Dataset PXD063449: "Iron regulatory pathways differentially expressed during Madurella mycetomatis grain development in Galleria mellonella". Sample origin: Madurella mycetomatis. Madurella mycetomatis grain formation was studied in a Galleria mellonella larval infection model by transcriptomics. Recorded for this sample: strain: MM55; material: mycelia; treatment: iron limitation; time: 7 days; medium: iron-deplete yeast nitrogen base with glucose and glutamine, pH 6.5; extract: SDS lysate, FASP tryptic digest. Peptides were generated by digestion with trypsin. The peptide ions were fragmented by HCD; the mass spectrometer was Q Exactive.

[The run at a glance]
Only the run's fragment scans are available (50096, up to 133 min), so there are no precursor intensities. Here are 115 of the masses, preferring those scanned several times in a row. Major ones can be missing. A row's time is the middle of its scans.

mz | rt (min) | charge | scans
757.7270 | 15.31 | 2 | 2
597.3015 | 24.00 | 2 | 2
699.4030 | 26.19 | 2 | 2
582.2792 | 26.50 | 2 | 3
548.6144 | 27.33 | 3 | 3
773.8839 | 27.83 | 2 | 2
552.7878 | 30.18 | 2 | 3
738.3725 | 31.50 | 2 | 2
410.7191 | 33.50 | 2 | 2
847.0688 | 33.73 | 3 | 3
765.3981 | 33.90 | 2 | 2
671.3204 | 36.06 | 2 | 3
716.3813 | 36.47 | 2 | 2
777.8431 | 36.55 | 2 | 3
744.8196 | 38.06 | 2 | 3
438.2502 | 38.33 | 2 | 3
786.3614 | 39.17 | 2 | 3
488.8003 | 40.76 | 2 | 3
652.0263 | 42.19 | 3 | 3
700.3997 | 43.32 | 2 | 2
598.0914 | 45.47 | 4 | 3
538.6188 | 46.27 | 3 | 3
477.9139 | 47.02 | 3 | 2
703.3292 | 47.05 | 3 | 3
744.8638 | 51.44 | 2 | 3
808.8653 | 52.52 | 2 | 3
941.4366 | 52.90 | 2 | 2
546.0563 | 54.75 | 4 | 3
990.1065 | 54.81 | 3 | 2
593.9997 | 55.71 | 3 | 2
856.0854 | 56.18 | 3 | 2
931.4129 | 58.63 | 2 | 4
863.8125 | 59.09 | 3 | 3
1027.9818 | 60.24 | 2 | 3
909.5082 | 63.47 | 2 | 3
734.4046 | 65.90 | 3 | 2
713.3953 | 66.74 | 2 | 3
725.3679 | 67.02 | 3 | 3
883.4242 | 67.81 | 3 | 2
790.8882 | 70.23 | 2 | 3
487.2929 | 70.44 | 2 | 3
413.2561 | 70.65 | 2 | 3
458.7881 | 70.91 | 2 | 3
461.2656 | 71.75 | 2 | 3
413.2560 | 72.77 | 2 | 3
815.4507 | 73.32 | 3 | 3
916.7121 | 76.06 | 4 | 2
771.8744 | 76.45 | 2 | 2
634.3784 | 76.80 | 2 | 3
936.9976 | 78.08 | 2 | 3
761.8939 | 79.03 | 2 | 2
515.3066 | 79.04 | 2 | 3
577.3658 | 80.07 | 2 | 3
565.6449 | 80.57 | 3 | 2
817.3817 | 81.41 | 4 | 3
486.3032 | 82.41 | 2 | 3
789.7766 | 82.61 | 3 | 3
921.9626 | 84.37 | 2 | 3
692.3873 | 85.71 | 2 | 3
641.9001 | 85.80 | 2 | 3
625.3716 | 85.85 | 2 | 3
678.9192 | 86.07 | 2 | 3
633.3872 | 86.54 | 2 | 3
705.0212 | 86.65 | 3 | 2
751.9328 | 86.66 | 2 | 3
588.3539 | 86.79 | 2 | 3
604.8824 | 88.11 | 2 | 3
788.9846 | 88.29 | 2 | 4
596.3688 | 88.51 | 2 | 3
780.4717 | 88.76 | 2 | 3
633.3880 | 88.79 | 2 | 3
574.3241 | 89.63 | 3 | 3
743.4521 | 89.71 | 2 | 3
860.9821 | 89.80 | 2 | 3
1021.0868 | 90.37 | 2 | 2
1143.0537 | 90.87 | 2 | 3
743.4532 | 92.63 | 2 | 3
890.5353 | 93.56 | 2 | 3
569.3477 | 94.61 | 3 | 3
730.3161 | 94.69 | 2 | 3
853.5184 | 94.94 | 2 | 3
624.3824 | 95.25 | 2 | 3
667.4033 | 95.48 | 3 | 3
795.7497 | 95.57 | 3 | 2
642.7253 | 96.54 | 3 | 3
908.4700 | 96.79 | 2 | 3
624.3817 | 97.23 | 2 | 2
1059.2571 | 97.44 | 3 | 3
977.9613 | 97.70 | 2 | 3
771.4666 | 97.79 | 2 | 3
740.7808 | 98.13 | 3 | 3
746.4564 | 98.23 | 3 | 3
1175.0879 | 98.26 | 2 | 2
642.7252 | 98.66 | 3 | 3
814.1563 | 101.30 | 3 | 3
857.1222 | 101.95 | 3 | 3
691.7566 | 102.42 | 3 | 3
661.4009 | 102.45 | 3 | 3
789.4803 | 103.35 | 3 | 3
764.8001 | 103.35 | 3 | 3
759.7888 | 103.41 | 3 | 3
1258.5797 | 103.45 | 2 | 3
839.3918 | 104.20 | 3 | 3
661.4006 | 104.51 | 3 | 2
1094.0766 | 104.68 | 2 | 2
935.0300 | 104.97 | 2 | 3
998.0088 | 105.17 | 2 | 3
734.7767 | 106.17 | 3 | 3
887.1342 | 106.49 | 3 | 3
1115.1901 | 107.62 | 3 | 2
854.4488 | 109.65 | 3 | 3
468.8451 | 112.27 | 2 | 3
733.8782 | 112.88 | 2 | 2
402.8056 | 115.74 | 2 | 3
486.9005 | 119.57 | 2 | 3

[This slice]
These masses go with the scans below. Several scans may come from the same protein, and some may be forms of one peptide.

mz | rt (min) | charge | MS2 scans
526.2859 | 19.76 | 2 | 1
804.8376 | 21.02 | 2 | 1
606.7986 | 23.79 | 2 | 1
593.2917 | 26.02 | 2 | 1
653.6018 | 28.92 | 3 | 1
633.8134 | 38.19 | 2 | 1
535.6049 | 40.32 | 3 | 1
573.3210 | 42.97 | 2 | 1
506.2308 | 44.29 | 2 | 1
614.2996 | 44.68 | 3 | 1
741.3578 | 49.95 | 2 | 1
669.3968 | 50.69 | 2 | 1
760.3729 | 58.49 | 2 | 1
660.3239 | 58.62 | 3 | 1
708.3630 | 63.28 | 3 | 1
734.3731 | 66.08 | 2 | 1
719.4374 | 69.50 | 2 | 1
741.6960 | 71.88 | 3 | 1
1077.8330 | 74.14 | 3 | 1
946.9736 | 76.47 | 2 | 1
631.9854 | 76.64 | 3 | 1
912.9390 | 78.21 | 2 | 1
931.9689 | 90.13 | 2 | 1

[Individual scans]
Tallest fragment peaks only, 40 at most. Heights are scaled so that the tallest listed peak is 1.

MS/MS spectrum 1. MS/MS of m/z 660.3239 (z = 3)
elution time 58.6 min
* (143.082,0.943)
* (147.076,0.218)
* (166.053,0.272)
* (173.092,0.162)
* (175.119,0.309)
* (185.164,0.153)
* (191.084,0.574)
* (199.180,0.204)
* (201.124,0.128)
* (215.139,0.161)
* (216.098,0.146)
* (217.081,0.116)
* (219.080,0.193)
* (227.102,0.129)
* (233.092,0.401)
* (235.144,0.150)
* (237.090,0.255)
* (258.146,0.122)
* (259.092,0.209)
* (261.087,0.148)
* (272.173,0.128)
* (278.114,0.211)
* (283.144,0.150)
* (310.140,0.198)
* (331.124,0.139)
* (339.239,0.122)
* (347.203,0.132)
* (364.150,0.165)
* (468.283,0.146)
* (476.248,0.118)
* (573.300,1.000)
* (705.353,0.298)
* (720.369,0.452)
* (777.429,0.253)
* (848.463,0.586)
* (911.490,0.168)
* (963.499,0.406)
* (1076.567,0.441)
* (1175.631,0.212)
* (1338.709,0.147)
Assignment: YNTDFYVLDKFPETAR [99%]
Source protein: Probable aspartate--tRNA ligase, cytoplasmic (MMYC01_206512, A0A175VYV2)
Peak annotations: 175.119 [y1], 261.087 [b2-NH3], 278.114 [b2], 331.124 [int(NTD)], 347.203 [y3], 364.150 [int(TDF)], 476.248 [y4], 573.300 [y5], 720.369 [y6], 848.463 [y7], 963.499 [y8], 1076.567 [y9], 1175.631 [y10], 1338.709 [y11]

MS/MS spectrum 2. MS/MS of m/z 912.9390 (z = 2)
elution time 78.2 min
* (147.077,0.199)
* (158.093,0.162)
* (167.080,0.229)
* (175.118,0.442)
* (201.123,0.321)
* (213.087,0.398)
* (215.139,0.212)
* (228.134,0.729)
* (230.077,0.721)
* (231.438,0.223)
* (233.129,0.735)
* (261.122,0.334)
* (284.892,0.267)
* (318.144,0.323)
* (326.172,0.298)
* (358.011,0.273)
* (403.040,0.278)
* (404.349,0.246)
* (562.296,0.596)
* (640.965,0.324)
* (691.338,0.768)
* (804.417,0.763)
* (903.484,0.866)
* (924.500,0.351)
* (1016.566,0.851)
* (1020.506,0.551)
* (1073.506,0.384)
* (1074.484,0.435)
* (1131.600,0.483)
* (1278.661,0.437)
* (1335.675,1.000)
Assignment: DNPYGFDIVIEATGSAR [99%]
Source protein: D-arabinitol dehydrogenase 1 (MMYC01_205410, A0A175W1Q2)
Peak annotations: 158.093 [y1-NH3], 175.118 [y1], 230.077 [b2], 233.129 [int(PY-CO)], 261.122 [int(PY)], 318.144 [int(PYG)], 562.296 [y6], 691.338 [y7], 804.417 [y8], 903.484 [y9], 1016.566 [y10], 1131.600 [y11], 1278.661 [y12], 1335.675 [y13]

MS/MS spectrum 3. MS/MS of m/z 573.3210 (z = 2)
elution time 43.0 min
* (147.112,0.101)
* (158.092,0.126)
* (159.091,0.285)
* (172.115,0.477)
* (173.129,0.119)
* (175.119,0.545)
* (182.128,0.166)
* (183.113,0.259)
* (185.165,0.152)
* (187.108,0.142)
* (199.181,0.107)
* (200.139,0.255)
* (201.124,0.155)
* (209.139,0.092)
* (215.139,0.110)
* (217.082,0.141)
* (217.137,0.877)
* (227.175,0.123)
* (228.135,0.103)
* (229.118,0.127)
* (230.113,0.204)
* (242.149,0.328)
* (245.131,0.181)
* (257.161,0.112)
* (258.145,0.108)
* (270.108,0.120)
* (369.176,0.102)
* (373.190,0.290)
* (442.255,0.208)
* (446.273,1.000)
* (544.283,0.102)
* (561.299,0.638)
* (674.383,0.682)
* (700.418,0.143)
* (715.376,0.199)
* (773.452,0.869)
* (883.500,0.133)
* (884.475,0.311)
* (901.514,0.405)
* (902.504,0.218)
Assignment: MLQVIDTAVR [99%]
Source protein: RNA helicase (MMYC01_209436, A0A175VS02)
Peak annotations: 158.092 [y1-NH3], 175.119 [y1], 200.139 [int(QV-CO)], 201.124 [int(ID-CO)], 217.082 [int(DT)], 217.137 [a2], 228.135 [int(QV)], 229.118 [int(ID)], 242.149 [int(LQ)], 245.131 [b2], 257.161 [y2-NH3], 373.190 [b3], 442.255 [y8-H2O 2+], 446.273 [y4], 561.299 [y5], 674.383 [y6], 773.452 [y7], 883.500 [y8-H2O], 884.475 [y8-NH3], 901.514 [y8]

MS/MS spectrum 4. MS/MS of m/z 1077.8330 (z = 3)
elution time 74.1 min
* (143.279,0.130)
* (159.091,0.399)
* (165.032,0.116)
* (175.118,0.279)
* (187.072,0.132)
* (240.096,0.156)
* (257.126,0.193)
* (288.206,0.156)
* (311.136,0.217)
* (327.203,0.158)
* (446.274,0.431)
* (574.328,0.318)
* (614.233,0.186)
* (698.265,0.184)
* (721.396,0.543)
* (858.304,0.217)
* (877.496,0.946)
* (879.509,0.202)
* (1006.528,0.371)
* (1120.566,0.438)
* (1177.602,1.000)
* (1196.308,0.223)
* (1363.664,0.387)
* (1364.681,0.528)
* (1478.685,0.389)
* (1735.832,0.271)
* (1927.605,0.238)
Assignment: IVNPDATDDEVQQAADADWGNEGVFQSALR [90%]
Source protein: Syntaxin-like protein psy1 (MMYC01_202262, A0A175WA18)
Peak annotations: 159.091 [imm W], 175.118 [y1], 187.072 [int(DA)], 257.126 [int(QQ)], 288.206 [y2], 327.203 [b3], 446.274 [y4], 574.328 [y5], 721.396 [y6], 877.496 [y8], 1006.528 [y9], 1120.566 [y10], 1177.602 [y11], 1363.664 [y12], 1478.685 [y13], 1735.832 [y16]

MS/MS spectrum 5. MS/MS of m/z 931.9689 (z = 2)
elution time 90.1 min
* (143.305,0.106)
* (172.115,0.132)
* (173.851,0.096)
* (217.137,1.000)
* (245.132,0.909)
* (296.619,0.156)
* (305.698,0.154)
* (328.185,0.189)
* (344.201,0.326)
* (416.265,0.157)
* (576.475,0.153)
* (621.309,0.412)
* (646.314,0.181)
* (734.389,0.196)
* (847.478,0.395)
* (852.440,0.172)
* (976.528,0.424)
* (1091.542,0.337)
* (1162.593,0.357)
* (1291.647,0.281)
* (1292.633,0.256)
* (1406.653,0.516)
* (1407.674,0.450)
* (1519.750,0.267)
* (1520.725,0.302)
Assignment: MLVLDEADELLNQGFR [99%]
Source protein: RNA helicase (MMYC01_209436, A0A175VS02)
Peak annotations: 217.137 [a2], 245.132 [b2], 328.185 [int(VLD)], 344.201 [b3], 621.309 [y5], 646.314 [y11 2+], 734.389 [y6], 847.478 [y7], 976.528 [y8], 1091.542 [y9], 1162.593 [y10], 1291.647 [y11], 1406.653 [y12], 1519.750 [y13]

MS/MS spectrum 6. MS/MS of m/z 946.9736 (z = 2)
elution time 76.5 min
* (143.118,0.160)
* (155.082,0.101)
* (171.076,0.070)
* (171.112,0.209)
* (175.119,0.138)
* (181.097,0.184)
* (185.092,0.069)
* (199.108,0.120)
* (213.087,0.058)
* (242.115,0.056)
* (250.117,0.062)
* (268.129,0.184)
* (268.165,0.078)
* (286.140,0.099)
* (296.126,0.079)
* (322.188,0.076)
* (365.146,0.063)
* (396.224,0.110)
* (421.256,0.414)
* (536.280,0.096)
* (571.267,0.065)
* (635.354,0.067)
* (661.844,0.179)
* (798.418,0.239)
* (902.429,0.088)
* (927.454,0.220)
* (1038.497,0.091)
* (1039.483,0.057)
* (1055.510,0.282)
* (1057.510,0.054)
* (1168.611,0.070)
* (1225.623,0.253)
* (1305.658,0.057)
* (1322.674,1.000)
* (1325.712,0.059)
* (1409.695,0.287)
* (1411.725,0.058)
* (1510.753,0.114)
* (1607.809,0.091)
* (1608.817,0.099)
Assignment: GLDPTSPGLQEYVDVFR [99%]
Source protein: Probable aspartate--tRNA ligase, cytoplasmic (MMYC01_206512, A0A175VYV2)
Peak annotations: 143.118 [a2], 155.082 [int(PG)], 171.112 [b2], 175.119 [y1], 181.097 [int(PT-H2O)], 185.092 [int(SP)], 199.108 [int(PT)], 213.087 [int(DP)], 242.115 [int(SPG)], 268.129 [b3-H2O], 268.165 [int(PGL)], 286.140 [b3], 322.188 [y2], 396.224 [int(PGLQ)], 421.256 [y3], 536.280 [y4], 571.267 [b6], 635.354 [y5], 661.844 [y11 2+], 798.418 [y6], 927.454 [y7], 1038.497 [y8-NH3], 1055.510 [y8], 1168.611 [y9], 1225.623 [y10], 1305.658 [y11-NH3], 1322.674 [y11], 1409.695 [y12], 1510.753 [y13], 1607.809 [y14], 1608.817 [y14 iso1]

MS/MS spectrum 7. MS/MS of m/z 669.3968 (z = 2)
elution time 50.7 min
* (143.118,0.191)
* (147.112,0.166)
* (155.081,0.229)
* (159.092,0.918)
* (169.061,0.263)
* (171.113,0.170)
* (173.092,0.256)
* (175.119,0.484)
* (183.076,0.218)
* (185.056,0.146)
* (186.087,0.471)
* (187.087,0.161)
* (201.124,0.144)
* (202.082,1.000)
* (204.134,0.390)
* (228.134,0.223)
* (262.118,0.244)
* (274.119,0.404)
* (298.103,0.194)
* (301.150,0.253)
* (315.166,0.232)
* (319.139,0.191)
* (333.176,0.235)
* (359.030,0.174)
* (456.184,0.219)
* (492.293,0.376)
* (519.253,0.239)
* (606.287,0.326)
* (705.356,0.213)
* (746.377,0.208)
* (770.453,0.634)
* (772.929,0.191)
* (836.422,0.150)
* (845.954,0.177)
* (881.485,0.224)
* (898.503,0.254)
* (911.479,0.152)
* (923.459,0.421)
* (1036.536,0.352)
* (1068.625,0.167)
Assignment: GLVGLQGGLAPVTR [75%]
Source protein: Galactose/lactose metabolism regulatory protein GAL80 (MMYC01_200876, A0A175WGP3), if the peptide is right
Peak annotations: 143.118 [a2], 171.113 [b2], 175.119 [y1], 770.453 [y8], 881.485 [y9-NH3], 898.503 [y9], 1068.625 [y11]

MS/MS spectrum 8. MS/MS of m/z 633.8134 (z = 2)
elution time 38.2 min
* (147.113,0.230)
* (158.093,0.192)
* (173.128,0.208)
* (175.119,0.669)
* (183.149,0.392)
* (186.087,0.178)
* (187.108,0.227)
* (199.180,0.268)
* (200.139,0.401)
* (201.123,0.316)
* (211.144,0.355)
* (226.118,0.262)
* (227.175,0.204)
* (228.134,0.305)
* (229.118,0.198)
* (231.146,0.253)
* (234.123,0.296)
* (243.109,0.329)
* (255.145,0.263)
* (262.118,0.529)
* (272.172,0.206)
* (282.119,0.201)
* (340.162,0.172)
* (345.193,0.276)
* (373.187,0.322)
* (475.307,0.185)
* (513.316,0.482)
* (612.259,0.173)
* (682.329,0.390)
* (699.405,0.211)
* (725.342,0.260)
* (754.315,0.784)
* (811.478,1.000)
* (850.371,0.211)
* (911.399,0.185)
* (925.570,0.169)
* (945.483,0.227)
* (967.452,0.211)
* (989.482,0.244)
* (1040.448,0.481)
Assignment: ILEDAINYC[+57.0215]R [80%]
Source protein: D-arabinitol dehydrogenase 1 (MMYC01_205410, A0A175W1Q2), if the peptide is right
Peak annotations: 158.093 [y1-NH3], 175.119 [y1], 199.180 [a2], 227.175 [b2], 612.259 [y4], 725.342 [y5], 911.399 [y7], 1040.448 [y8]

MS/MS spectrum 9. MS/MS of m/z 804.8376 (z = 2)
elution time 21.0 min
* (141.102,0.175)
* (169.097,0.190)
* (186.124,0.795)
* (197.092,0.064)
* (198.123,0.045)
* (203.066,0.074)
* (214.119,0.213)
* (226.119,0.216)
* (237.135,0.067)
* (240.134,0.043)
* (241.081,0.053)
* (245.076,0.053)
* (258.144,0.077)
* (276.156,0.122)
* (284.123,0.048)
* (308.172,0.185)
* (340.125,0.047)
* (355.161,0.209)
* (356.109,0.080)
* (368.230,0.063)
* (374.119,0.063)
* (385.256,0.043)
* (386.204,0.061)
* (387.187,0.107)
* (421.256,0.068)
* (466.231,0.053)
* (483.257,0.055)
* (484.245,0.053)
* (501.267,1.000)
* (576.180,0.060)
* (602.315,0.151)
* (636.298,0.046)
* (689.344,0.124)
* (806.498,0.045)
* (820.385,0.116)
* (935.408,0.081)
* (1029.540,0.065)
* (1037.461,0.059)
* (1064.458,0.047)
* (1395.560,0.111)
Assignment: NVSDEEDMSTPQEK [99%]
Source protein: Probable aspartate--tRNA ligase, cytoplasmic (MMYC01_206512, A0A175VYV2)
Peak annotations: 186.124 [a2], 197.092 [b2-NH3], 198.123 [int(PQ-CO)], 203.066 [int(SD)], 214.119 [b2], 226.119 [int(PQ)], 245.076 [int(DE)], 258.144 [y2-H2O], 276.156 [y2], 284.123 [b3-NH3], 355.161 [int(PQE)], 356.109 [int(DEE-H2O)], 374.119 [int(DEE)], 386.204 [y3-H2O], 387.187 [y3-NH3], 483.257 [y4-H2O], 484.245 [y4-NH3], 501.267 [y4], 602.315 [y5], 689.344 [y6], 820.385 [y7], 935.408 [y8], 1064.458 [y9], 1395.560 [y12]

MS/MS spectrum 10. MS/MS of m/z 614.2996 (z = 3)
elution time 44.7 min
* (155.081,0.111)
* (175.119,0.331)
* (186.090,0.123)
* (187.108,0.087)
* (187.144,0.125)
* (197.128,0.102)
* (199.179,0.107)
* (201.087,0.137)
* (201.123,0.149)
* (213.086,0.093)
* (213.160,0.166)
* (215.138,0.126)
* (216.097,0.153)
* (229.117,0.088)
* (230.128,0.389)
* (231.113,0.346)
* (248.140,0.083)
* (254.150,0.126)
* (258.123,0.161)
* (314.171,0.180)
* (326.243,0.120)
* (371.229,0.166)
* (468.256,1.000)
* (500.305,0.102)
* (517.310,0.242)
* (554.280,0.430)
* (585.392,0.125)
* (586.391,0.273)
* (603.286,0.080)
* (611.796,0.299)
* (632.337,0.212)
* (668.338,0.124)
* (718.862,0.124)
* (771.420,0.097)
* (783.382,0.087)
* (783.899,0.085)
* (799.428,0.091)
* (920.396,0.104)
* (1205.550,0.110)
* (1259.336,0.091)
Assignment: QFETLN[+0.9840]GDFRDTIQR [99%]
Source protein: Syntaxin-like protein psy1 (MMYC01_202262, A0A175WA18)
Peak annotations: 175.119 [y1], 187.144 [int(TL-CO)], 197.128 [int(TL-H2O)], 201.123 [int(LN[+0.9840]-CO)], 215.138 [int(TL)], 229.117 [int(LN[+0.9840])], 248.140 [a2], 258.123 [b2-H2O], 468.256 [y7 2+], 517.310 [y4], 554.280 [y9 2+], 603.286 [y10-NH3 2+], 611.796 [y10 2+], 632.337 [y5], 668.338 [y11 2+], 718.862 [y12 2+], 783.382 [y13 2+], 1205.550 [y10-NH3]

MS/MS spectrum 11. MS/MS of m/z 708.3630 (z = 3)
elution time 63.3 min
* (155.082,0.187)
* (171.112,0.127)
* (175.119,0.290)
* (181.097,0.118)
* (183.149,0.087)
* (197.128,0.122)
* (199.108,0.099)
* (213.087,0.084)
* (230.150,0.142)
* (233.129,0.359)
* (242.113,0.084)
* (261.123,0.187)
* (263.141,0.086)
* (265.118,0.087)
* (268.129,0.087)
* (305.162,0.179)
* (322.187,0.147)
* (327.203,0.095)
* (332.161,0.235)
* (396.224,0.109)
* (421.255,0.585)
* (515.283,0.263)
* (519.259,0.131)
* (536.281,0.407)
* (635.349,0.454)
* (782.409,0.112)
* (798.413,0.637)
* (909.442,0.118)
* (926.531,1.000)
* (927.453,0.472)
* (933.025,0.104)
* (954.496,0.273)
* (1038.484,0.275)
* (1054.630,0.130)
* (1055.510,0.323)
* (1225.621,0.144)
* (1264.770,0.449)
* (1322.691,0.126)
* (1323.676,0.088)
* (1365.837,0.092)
Assignment: TKGLDPTSPGLQEYVDVFR with an M+1 precursor [99%]
Source protein: Probable aspartate--tRNA ligase, cytoplasmic (MMYC01_206512, A0A175VYV2)
Peak annotations: 155.082 [int(PG)], 171.112 [int(GL)], 175.119 [y1], 181.097 [int(PT-H2O)], 199.108 [int(PT)], 213.087 [int(DP)], 230.150 [b2], 242.113 [int(SPG)], 263.141 [int(YV)], 305.162 [y2-NH3], 322.187 [y2], 396.224 [int(PGLQ)], 421.255 [y3], 515.283 [b5], 519.259 [y4-NH3], 536.281 [y4], 635.349 [y5], 782.409 [b8-H2O], 798.413 [y6], 909.442 [y7-H2O], 927.453 [y7], 954.496 [b10], 1038.484 [y8-NH3], 1055.510 [y8], 1225.621 [y10]

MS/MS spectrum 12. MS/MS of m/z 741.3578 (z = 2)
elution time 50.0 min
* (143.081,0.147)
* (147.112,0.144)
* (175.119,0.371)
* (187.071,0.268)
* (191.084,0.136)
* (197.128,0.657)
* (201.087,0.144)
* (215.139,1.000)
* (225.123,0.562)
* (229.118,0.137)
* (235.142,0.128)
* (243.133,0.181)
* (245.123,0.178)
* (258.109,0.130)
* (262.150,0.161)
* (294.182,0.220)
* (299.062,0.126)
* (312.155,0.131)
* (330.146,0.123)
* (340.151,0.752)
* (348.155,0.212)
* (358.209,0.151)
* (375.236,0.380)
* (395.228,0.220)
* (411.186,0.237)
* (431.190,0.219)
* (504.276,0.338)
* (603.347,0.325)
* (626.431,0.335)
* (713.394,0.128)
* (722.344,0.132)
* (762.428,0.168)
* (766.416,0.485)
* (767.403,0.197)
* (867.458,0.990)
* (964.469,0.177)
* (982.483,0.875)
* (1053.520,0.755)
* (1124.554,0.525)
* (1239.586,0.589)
Assignment: ELDAADTYVELSR [99%]
Source protein: D-arabinitol dehydrogenase 1 (MMYC01_205410, A0A175W1Q2)
Peak annotations: 143.081 [int(AA)], 175.119 [y1], 187.071 [int(DA)], 215.139 [a2], 225.123 [b2-H2O], 229.118 [int(LD)], 243.133 [b2], 245.123 [y2-NH3], 258.109 [int(DAA)], 262.150 [y2], 340.151 [b3-H2O], 358.209 [y3-NH3], 375.236 [y3], 411.186 [b4-H2O], 504.276 [y4], 603.347 [y5], 766.416 [y6], 867.458 [y7], 964.469 [y8-H2O], 982.483 [y8], 1053.520 [y9], 1124.554 [y10], 1239.586 [y11]

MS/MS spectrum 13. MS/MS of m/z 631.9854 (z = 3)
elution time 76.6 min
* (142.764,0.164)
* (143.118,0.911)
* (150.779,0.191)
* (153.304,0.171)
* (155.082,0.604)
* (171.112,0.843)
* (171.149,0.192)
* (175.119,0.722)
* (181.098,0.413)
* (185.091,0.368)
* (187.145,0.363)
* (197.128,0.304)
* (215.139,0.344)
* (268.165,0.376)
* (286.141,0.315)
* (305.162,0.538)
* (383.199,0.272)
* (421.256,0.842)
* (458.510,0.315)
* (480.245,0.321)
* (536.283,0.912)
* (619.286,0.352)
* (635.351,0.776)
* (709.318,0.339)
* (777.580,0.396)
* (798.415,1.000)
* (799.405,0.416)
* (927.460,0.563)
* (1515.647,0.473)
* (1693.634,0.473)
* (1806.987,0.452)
Assignment: GLDPTSPGLQEYVDVFR with an M+1 precursor [99%]
Source protein: Probable aspartate--tRNA ligase, cytoplasmic (MMYC01_206512, A0A175VYV2)
Peak annotations: 143.118 [a2], 155.082 [int(PG)], 171.112 [b2], 175.119 [y1], 185.091 [int(SP)], 268.165 [int(PGL)], 286.141 [b3], 305.162 [y2-NH3], 421.256 [y3], 536.283 [y4], 635.351 [y5], 798.415 [y6], 927.460 [y7]

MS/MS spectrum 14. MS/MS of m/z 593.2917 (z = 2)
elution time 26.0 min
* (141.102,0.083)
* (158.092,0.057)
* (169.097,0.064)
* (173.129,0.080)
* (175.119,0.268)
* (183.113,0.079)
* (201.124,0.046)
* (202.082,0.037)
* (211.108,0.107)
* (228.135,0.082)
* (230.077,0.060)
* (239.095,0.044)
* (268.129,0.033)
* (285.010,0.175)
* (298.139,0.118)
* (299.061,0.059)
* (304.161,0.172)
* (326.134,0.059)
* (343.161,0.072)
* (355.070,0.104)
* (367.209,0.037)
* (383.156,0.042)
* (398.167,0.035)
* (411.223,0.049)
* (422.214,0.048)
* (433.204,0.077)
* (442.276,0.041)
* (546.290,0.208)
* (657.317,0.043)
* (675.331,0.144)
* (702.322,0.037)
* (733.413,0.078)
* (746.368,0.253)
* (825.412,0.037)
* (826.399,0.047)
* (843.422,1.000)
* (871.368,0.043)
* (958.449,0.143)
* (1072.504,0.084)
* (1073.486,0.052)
Assignment: INDPAELEER [99%]
Source protein: Probable aspartate--tRNA ligase, cytoplasmic (MMYC01_206512, A0A175VYV2)
Peak annotations: 141.102 [int(PA-CO)], 158.092 [y1-NH3], 169.097 [int(PA)], 175.119 [y1], 202.082 [int(ND-CO)], 211.108 [b2-NH3], 228.135 [b2], 230.077 [int(ND)], 298.139 [int(PAE)], 304.161 [y2], 326.134 [b3-NH3], 343.161 [b3], 398.167 [int(NDPA)], 411.223 [int(PAEL)], 422.214 [y7 2+], 433.204 [y3], 546.290 [y4], 657.317 [y5-H2O], 675.331 [y5], 746.368 [y6], 825.412 [y7-H2O], 826.399 [y7-NH3], 843.422 [y7], 958.449 [y8]

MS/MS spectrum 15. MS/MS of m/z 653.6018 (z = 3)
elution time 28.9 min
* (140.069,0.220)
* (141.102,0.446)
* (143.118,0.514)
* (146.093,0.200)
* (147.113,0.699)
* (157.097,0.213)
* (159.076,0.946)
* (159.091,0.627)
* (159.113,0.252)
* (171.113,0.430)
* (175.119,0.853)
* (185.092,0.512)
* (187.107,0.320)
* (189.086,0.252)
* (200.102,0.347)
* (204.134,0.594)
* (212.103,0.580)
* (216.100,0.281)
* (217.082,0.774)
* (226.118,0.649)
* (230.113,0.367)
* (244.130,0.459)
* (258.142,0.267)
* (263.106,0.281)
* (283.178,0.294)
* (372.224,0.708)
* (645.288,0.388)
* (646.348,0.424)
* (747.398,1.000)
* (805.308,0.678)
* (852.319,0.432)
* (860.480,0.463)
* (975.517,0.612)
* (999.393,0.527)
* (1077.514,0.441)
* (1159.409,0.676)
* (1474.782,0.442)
Assignment: VAADNSELC[+57.0215]GHC[+57.0215]FYC[+57.0215]R [90%]
Source protein: D-arabinitol dehydrogenase 1 (MMYC01_205410, A0A175W1Q2)
Peak annotations: 143.118 [a2], 171.113 [b2], 175.119 [y1], 645.288 [y4], 805.308 [y5], 999.393 [y7], 1159.409 [y8]

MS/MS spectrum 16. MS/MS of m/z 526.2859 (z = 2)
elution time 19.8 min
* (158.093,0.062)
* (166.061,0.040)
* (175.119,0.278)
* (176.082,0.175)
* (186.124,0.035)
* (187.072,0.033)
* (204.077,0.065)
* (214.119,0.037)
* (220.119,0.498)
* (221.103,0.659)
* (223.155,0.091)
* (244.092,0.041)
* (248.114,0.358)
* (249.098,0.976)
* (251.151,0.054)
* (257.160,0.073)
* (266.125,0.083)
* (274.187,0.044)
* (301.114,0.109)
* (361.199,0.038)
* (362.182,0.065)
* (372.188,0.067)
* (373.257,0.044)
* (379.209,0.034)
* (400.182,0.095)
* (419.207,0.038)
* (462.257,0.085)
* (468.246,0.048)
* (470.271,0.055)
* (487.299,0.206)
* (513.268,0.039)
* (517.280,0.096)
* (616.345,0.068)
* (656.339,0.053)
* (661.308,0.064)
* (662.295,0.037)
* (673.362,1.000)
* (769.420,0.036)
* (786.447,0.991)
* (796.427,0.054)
Assignment: QHIVSGTPGR [75%]
Source protein: RNA helicase (MMYC01_209436, A0A175VS02), if the peptide is right
Peak annotations: 158.093 [y1-NH3], 175.119 [y1], 223.155 [int(HI-CO)], 248.114 [b2-H2O], 249.098 [b2-NH3], 251.151 [int(HI)], 266.125 [b2], 361.199 [b3-H2O], 362.182 [b3-NH3], 379.209 [b3], 462.257 [y9 2+], 517.280 [precursor-H2O 2+], 656.339 [y7-NH3], 673.362 [y7], 769.420 [y8-NH3], 786.447 [y8]

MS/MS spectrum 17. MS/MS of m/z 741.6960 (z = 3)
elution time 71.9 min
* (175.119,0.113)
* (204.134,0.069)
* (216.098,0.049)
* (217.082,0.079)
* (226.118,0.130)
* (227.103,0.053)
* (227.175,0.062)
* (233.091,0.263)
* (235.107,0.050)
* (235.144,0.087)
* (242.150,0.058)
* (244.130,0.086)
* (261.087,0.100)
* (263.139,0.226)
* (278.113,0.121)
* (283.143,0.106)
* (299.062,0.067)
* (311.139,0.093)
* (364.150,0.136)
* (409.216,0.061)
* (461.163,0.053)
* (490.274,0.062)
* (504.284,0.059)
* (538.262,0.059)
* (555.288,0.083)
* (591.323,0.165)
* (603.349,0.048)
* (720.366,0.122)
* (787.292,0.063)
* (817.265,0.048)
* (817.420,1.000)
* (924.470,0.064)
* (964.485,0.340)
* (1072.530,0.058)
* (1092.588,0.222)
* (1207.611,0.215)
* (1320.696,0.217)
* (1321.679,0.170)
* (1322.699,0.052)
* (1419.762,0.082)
Compared with scan 1, the neutral mass is about 244.12 Da heavier. The peaks in common include scan 1's b2. Moved by the same mass: scan 1's y3 to 591.323 (y5 here), y4 to 720.366 (y6 here), y5 to 817.420 (y7 here), y6 to 964.485 (y8 here), y7 to 1092.588 (y9 here).
Assignment: YNTDFYVLDKFPETARPF [99%]
Source protein: Probable aspartate--tRNA ligase, cytoplasmic (MMYC01_206512, A0A175VYV2)
Peak annotations: 216.098 [int(NT)], 217.082 [int(TD)], 227.103 [int(PE)], 244.130 [int(DK)], 261.087 [b2-NH3], 263.139 [y2], 278.113 [b2], 283.143 [int(FY-CO)], 311.139 [int(FY)], 364.150 [int(TDF)], 409.216 [y7 2+], 490.274 [y4], 504.284 [int(LDKF)], 555.288 [int(PETAR)], 591.323 [y5], 720.366 [y6], 787.292 [b6-NH3], 817.420 [y7], 964.485 [y8], 1092.588 [y9], 1207.611 [y10], 1320.696 [y11], 1419.762 [y12]

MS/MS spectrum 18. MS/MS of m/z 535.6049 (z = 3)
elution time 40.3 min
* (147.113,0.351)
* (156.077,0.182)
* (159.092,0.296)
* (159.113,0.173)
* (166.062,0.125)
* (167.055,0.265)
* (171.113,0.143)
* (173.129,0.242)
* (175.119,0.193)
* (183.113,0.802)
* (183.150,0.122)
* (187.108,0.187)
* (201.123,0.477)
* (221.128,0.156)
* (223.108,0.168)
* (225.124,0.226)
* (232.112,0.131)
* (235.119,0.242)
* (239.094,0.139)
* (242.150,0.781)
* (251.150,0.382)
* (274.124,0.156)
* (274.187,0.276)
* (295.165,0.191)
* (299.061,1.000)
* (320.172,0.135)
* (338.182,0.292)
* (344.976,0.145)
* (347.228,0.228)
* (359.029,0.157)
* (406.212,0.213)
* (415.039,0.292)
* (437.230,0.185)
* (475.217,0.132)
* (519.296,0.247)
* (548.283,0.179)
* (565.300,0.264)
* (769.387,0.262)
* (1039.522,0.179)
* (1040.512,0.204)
Assignment: EVTVHPTFESMSLK [90%]
Source protein: RNA helicase (MMYC01_209436, A0A175VS02)
Peak annotations: 147.113 [y1], 201.123 [a2], 347.228 [y3], 548.283 [b5-H2O], 565.300 [y5], 1039.522 [y9], 1040.512 [b9]

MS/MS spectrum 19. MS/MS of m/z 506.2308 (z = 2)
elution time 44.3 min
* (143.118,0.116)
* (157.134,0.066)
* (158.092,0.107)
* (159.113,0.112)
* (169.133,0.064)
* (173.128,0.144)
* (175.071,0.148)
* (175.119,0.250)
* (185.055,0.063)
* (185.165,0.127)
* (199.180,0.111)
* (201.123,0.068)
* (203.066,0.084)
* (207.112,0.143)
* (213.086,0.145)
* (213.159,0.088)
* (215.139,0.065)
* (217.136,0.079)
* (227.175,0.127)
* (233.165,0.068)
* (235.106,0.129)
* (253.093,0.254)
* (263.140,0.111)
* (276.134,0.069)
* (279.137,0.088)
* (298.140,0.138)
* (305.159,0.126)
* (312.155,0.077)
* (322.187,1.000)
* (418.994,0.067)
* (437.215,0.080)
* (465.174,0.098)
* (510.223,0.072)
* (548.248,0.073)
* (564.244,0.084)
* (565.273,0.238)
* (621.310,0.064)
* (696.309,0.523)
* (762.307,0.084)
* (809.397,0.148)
Assignment: DSIMQDFR [99%]
Source protein: RNA helicase (MMYC01_209436, A0A175VS02)
Peak annotations: 158.092 [y1-NH3], 173.128 [int(SI-CO)], 175.071 [a2], 175.119 [y1], 185.055 [b2-H2O], 201.123 [int(SI)], 203.066 [b2], 298.140 [b3-H2O], 305.159 [y2-NH3], 322.187 [y2], 437.215 [y3], 548.248 [y4-NH3], 565.273 [y4], 696.309 [y5], 809.397 [y6]

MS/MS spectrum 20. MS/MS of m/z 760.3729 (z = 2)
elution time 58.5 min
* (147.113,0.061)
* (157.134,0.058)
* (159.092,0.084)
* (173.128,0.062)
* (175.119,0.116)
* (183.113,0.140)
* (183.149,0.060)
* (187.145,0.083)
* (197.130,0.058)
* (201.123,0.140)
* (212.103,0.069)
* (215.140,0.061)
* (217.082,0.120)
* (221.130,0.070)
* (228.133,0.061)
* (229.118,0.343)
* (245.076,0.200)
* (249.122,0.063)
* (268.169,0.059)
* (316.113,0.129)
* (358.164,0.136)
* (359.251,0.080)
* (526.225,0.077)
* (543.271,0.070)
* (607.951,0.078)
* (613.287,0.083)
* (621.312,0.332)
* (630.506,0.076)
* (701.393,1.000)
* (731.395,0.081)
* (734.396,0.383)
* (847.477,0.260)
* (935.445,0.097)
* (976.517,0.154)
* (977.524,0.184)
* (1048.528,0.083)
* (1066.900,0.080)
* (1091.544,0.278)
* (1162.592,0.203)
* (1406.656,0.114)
Relative to scan 5, this peptide measures about 343.19 Da lighter. Recurring here: that scan's y5, y6, y7, y8, y9, y10 and y12.
Assignment: LDEADELLNQGFR [99%]
Source protein: RNA helicase (MMYC01_209436, A0A175VS02)
Peak annotations: 175.119 [y1], 201.123 [a2], 217.082 [int(DE-CO)], 228.133 [int(LN)], 229.118 [b2], 245.076 [int(DE)], 316.113 [int(DEA)], 358.164 [b3], 621.312 [y5], 734.396 [y6], 847.477 [y7], 976.517 [y8], 977.524 [y8 iso1], 1091.544 [y9], 1162.592 [y10], 1406.656 [y12]

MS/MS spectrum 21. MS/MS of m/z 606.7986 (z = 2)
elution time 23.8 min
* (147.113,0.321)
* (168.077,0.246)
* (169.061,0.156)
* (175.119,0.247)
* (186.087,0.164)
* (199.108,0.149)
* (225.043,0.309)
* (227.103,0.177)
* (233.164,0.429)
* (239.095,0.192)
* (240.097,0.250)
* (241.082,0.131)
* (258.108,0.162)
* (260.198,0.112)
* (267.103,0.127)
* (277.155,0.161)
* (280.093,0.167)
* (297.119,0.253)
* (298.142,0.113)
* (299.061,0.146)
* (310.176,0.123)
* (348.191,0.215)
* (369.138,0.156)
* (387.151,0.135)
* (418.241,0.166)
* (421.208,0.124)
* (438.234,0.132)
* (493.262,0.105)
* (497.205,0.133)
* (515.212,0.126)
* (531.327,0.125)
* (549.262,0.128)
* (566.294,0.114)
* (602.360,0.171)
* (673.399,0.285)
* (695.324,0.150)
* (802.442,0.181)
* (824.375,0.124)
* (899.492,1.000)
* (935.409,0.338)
Assignment: FLQEEQQYK [99%]
Source protein: Syntaxin-like protein psy1 (MMYC01_202262, A0A175WA18)
Peak annotations: 147.113 [y1], 233.164 [a2], 310.176 [y2], 369.138 [int(QEE-H2O)], 387.151 [int(QEE)], 421.208 [y3-NH3], 438.234 [y3], 515.212 [int(QEEQ)], 549.262 [y4-NH3], 566.294 [y4], 824.375 [y6], 935.409 [y7-NH3]

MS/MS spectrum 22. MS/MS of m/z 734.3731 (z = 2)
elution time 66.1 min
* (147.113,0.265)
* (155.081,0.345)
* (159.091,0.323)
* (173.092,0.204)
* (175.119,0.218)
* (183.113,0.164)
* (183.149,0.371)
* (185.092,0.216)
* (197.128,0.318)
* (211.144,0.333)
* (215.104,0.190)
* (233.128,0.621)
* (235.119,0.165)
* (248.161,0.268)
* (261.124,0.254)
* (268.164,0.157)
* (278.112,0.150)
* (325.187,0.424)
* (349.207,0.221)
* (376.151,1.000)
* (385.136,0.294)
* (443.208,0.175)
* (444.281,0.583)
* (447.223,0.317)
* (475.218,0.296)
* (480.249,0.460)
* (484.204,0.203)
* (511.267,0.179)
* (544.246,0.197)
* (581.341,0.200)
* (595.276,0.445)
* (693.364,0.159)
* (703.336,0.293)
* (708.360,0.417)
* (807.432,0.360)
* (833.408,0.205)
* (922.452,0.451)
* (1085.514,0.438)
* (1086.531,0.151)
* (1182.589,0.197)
Assignment: ATLPYDVLDMTTK [99%]
Source protein: RNA helicase (MMYC01_209436, A0A175VS02)
Peak annotations: 147.113 [y1], 155.081 [b2-H2O], 173.092 [b2], 248.161 [y2], 268.164 [b3-H2O], 349.207 [y3], 376.151 [int(PYD)], 475.218 [int(PYDV)], 480.249 [y4], 595.276 [y5], 708.360 [y6], 807.432 [y7], 922.452 [y8], 1085.514 [y9]

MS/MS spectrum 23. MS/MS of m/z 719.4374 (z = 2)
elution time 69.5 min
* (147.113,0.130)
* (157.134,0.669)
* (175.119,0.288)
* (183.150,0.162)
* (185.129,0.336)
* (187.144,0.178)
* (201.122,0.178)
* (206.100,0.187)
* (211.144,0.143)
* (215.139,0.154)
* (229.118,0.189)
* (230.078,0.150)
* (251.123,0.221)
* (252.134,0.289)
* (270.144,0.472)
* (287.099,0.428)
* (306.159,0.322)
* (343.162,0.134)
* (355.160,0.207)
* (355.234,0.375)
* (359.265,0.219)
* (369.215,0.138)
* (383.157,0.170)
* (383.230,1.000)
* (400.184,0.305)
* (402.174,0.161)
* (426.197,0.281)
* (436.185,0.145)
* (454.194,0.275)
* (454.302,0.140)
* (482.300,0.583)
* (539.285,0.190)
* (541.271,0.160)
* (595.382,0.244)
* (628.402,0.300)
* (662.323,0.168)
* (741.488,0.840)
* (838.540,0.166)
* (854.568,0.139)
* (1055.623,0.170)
Assignment: ALGNDLIPTAIVIK [80%]
Source protein: RNA-binding post-transcriptional regulator cip2 (MMYC01_208428, A0A175VVH1), if the peptide is right
Peak annotations: 147.113 [y1], 157.134 [a2], 185.129 [b2], 252.134 [int(PTA-H2O)], 270.144 [int(PTA)], 287.099 [int(GND)], 343.162 [int(NDL)], 359.265 [y3], 383.230 [int(IPTA)], 400.184 [int(LGND)], 454.194 [b5-NH3], 482.300 [int(PTAIV)], 595.382 [int(PTAIVI)], 741.488 [y7], 854.568 [y8]

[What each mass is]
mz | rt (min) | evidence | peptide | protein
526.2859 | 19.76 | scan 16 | QHIVSGTPGR (uncertain) | RNA helicase (A0A175VS02), if the peptide is right
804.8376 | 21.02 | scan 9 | NVSDEEDMSTPQEK | Probable aspartate--tRNA ligase, cytoplasmic (A0A175VYV2)
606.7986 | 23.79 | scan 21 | FLQEEQQYK | Syntaxin-like protein psy1 (A0A175WA18)
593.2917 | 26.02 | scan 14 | INDPAELEER | Probable aspartate--tRNA ligase, cytoplasmic (A0A175VYV2)
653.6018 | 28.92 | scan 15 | VAADNSELC[+57.0215]GHC[+57.0215]FYC[+57.0215]R | D-arabinitol dehydrogenase 1 (A0A175W1Q2)
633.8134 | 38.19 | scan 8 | ILEDAINYC[+57.0215]R (uncertain) | D-arabinitol dehydrogenase 1 (A0A175W1Q2), if the peptide is right
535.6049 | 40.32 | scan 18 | EVTVHPTFESMSLK | RNA helicase (A0A175VS02)
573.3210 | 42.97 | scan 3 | MLQVIDTAVR | RNA helicase (A0A175VS02)
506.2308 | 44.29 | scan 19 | DSIMQDFR | RNA helicase (A0A175VS02)
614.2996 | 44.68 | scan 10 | QFETLN[+0.9840]GDFRDTIQR | Syntaxin-like protein psy1 (A0A175WA18)
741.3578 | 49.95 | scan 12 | ELDAADTYVELSR | D-arabinitol dehydrogenase 1 (A0A175W1Q2)
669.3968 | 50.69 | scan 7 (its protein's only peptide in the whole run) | GLVGLQGGLAPVTR (uncertain) | Galactose/lactose metabolism regulatory protein GAL80 (A0A175WGP3), if the peptide is right (rests on one peptide)
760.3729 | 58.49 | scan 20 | LDEADELLNQGFR | RNA helicase (A0A175VS02)
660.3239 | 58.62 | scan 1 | YNTDFYVLDKFPETAR | Probable aspartate--tRNA ligase, cytoplasmic (A0A175VYV2)
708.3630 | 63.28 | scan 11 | TKGLDPTSPGLQEYVDVFR with an M+1 precursor | Probable aspartate--tRNA ligase, cytoplasmic (A0A175VYV2)
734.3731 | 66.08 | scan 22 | ATLPYDVLDMTTK | RNA helicase (A0A175VS02)
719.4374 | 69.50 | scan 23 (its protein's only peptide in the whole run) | ALGNDLIPTAIVIK (uncertain) | RNA-binding post-transcriptional regulator cip2 (A0A175VVH1), if the peptide is right (rests on one peptide)
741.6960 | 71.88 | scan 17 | YNTDFYVLDKFPETARPF | Probable aspartate--tRNA ligase, cytoplasmic (A0A175VYV2)
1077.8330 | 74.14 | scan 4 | IVNPDATDDEVQQAADADWGNEGVFQSALR | Syntaxin-like protein psy1 (A0A175WA18)
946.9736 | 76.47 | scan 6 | GLDPTSPGLQEYVDVFR | Probable aspartate--tRNA ligase, cytoplasmic (A0A175VYV2)
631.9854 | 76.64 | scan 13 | GLDPTSPGLQEYVDVFR with an M+1 precursor | Probable aspartate--tRNA ligase, cytoplasmic (A0A175VYV2)
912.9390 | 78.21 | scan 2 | DNPYGFDIVIEATGSAR | D-arabinitol dehydrogenase 1 (A0A175W1Q2)
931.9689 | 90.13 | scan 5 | MLVLDEADELLNQGFR | RNA helicase (A0A175VS02)

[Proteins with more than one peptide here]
- Scans 1, 6, 9, 11, 13, 14 and 17: 6 peptides of Probable aspartate--tRNA ligase, cytoplasmic (MMYC01_206512, A0A175VYV2). These scans cover residues 439-452, 462-479, 510-519 and 522-540 of its 582 residues.
- Scans 2, 12 and 15: 3 peptides of D-arabinitol dehydrogenase 1 (MMYC01_205410, A0A175W1Q2). These scans cover residues 77-92, 198-210 and 223-239 of its 339 residues. Scan 8 may belong here too.
- Scans 3, 5, 18, 19, 20 and 22: 6 peptides of RNA helicase (MMYC01_209436, A0A175VS02). These scans cover residues 21-34, 84-93, 171-186, 207-219 and 305-312 of its 400 residues. Scan 16 may belong here too.
- Scans 4, 10 and 21: 3 peptides of Syntaxin-like protein psy1 (MMYC01_202262, A0A175WA18). These scans cover residues 170-193 and 206-235 of its 357 residues.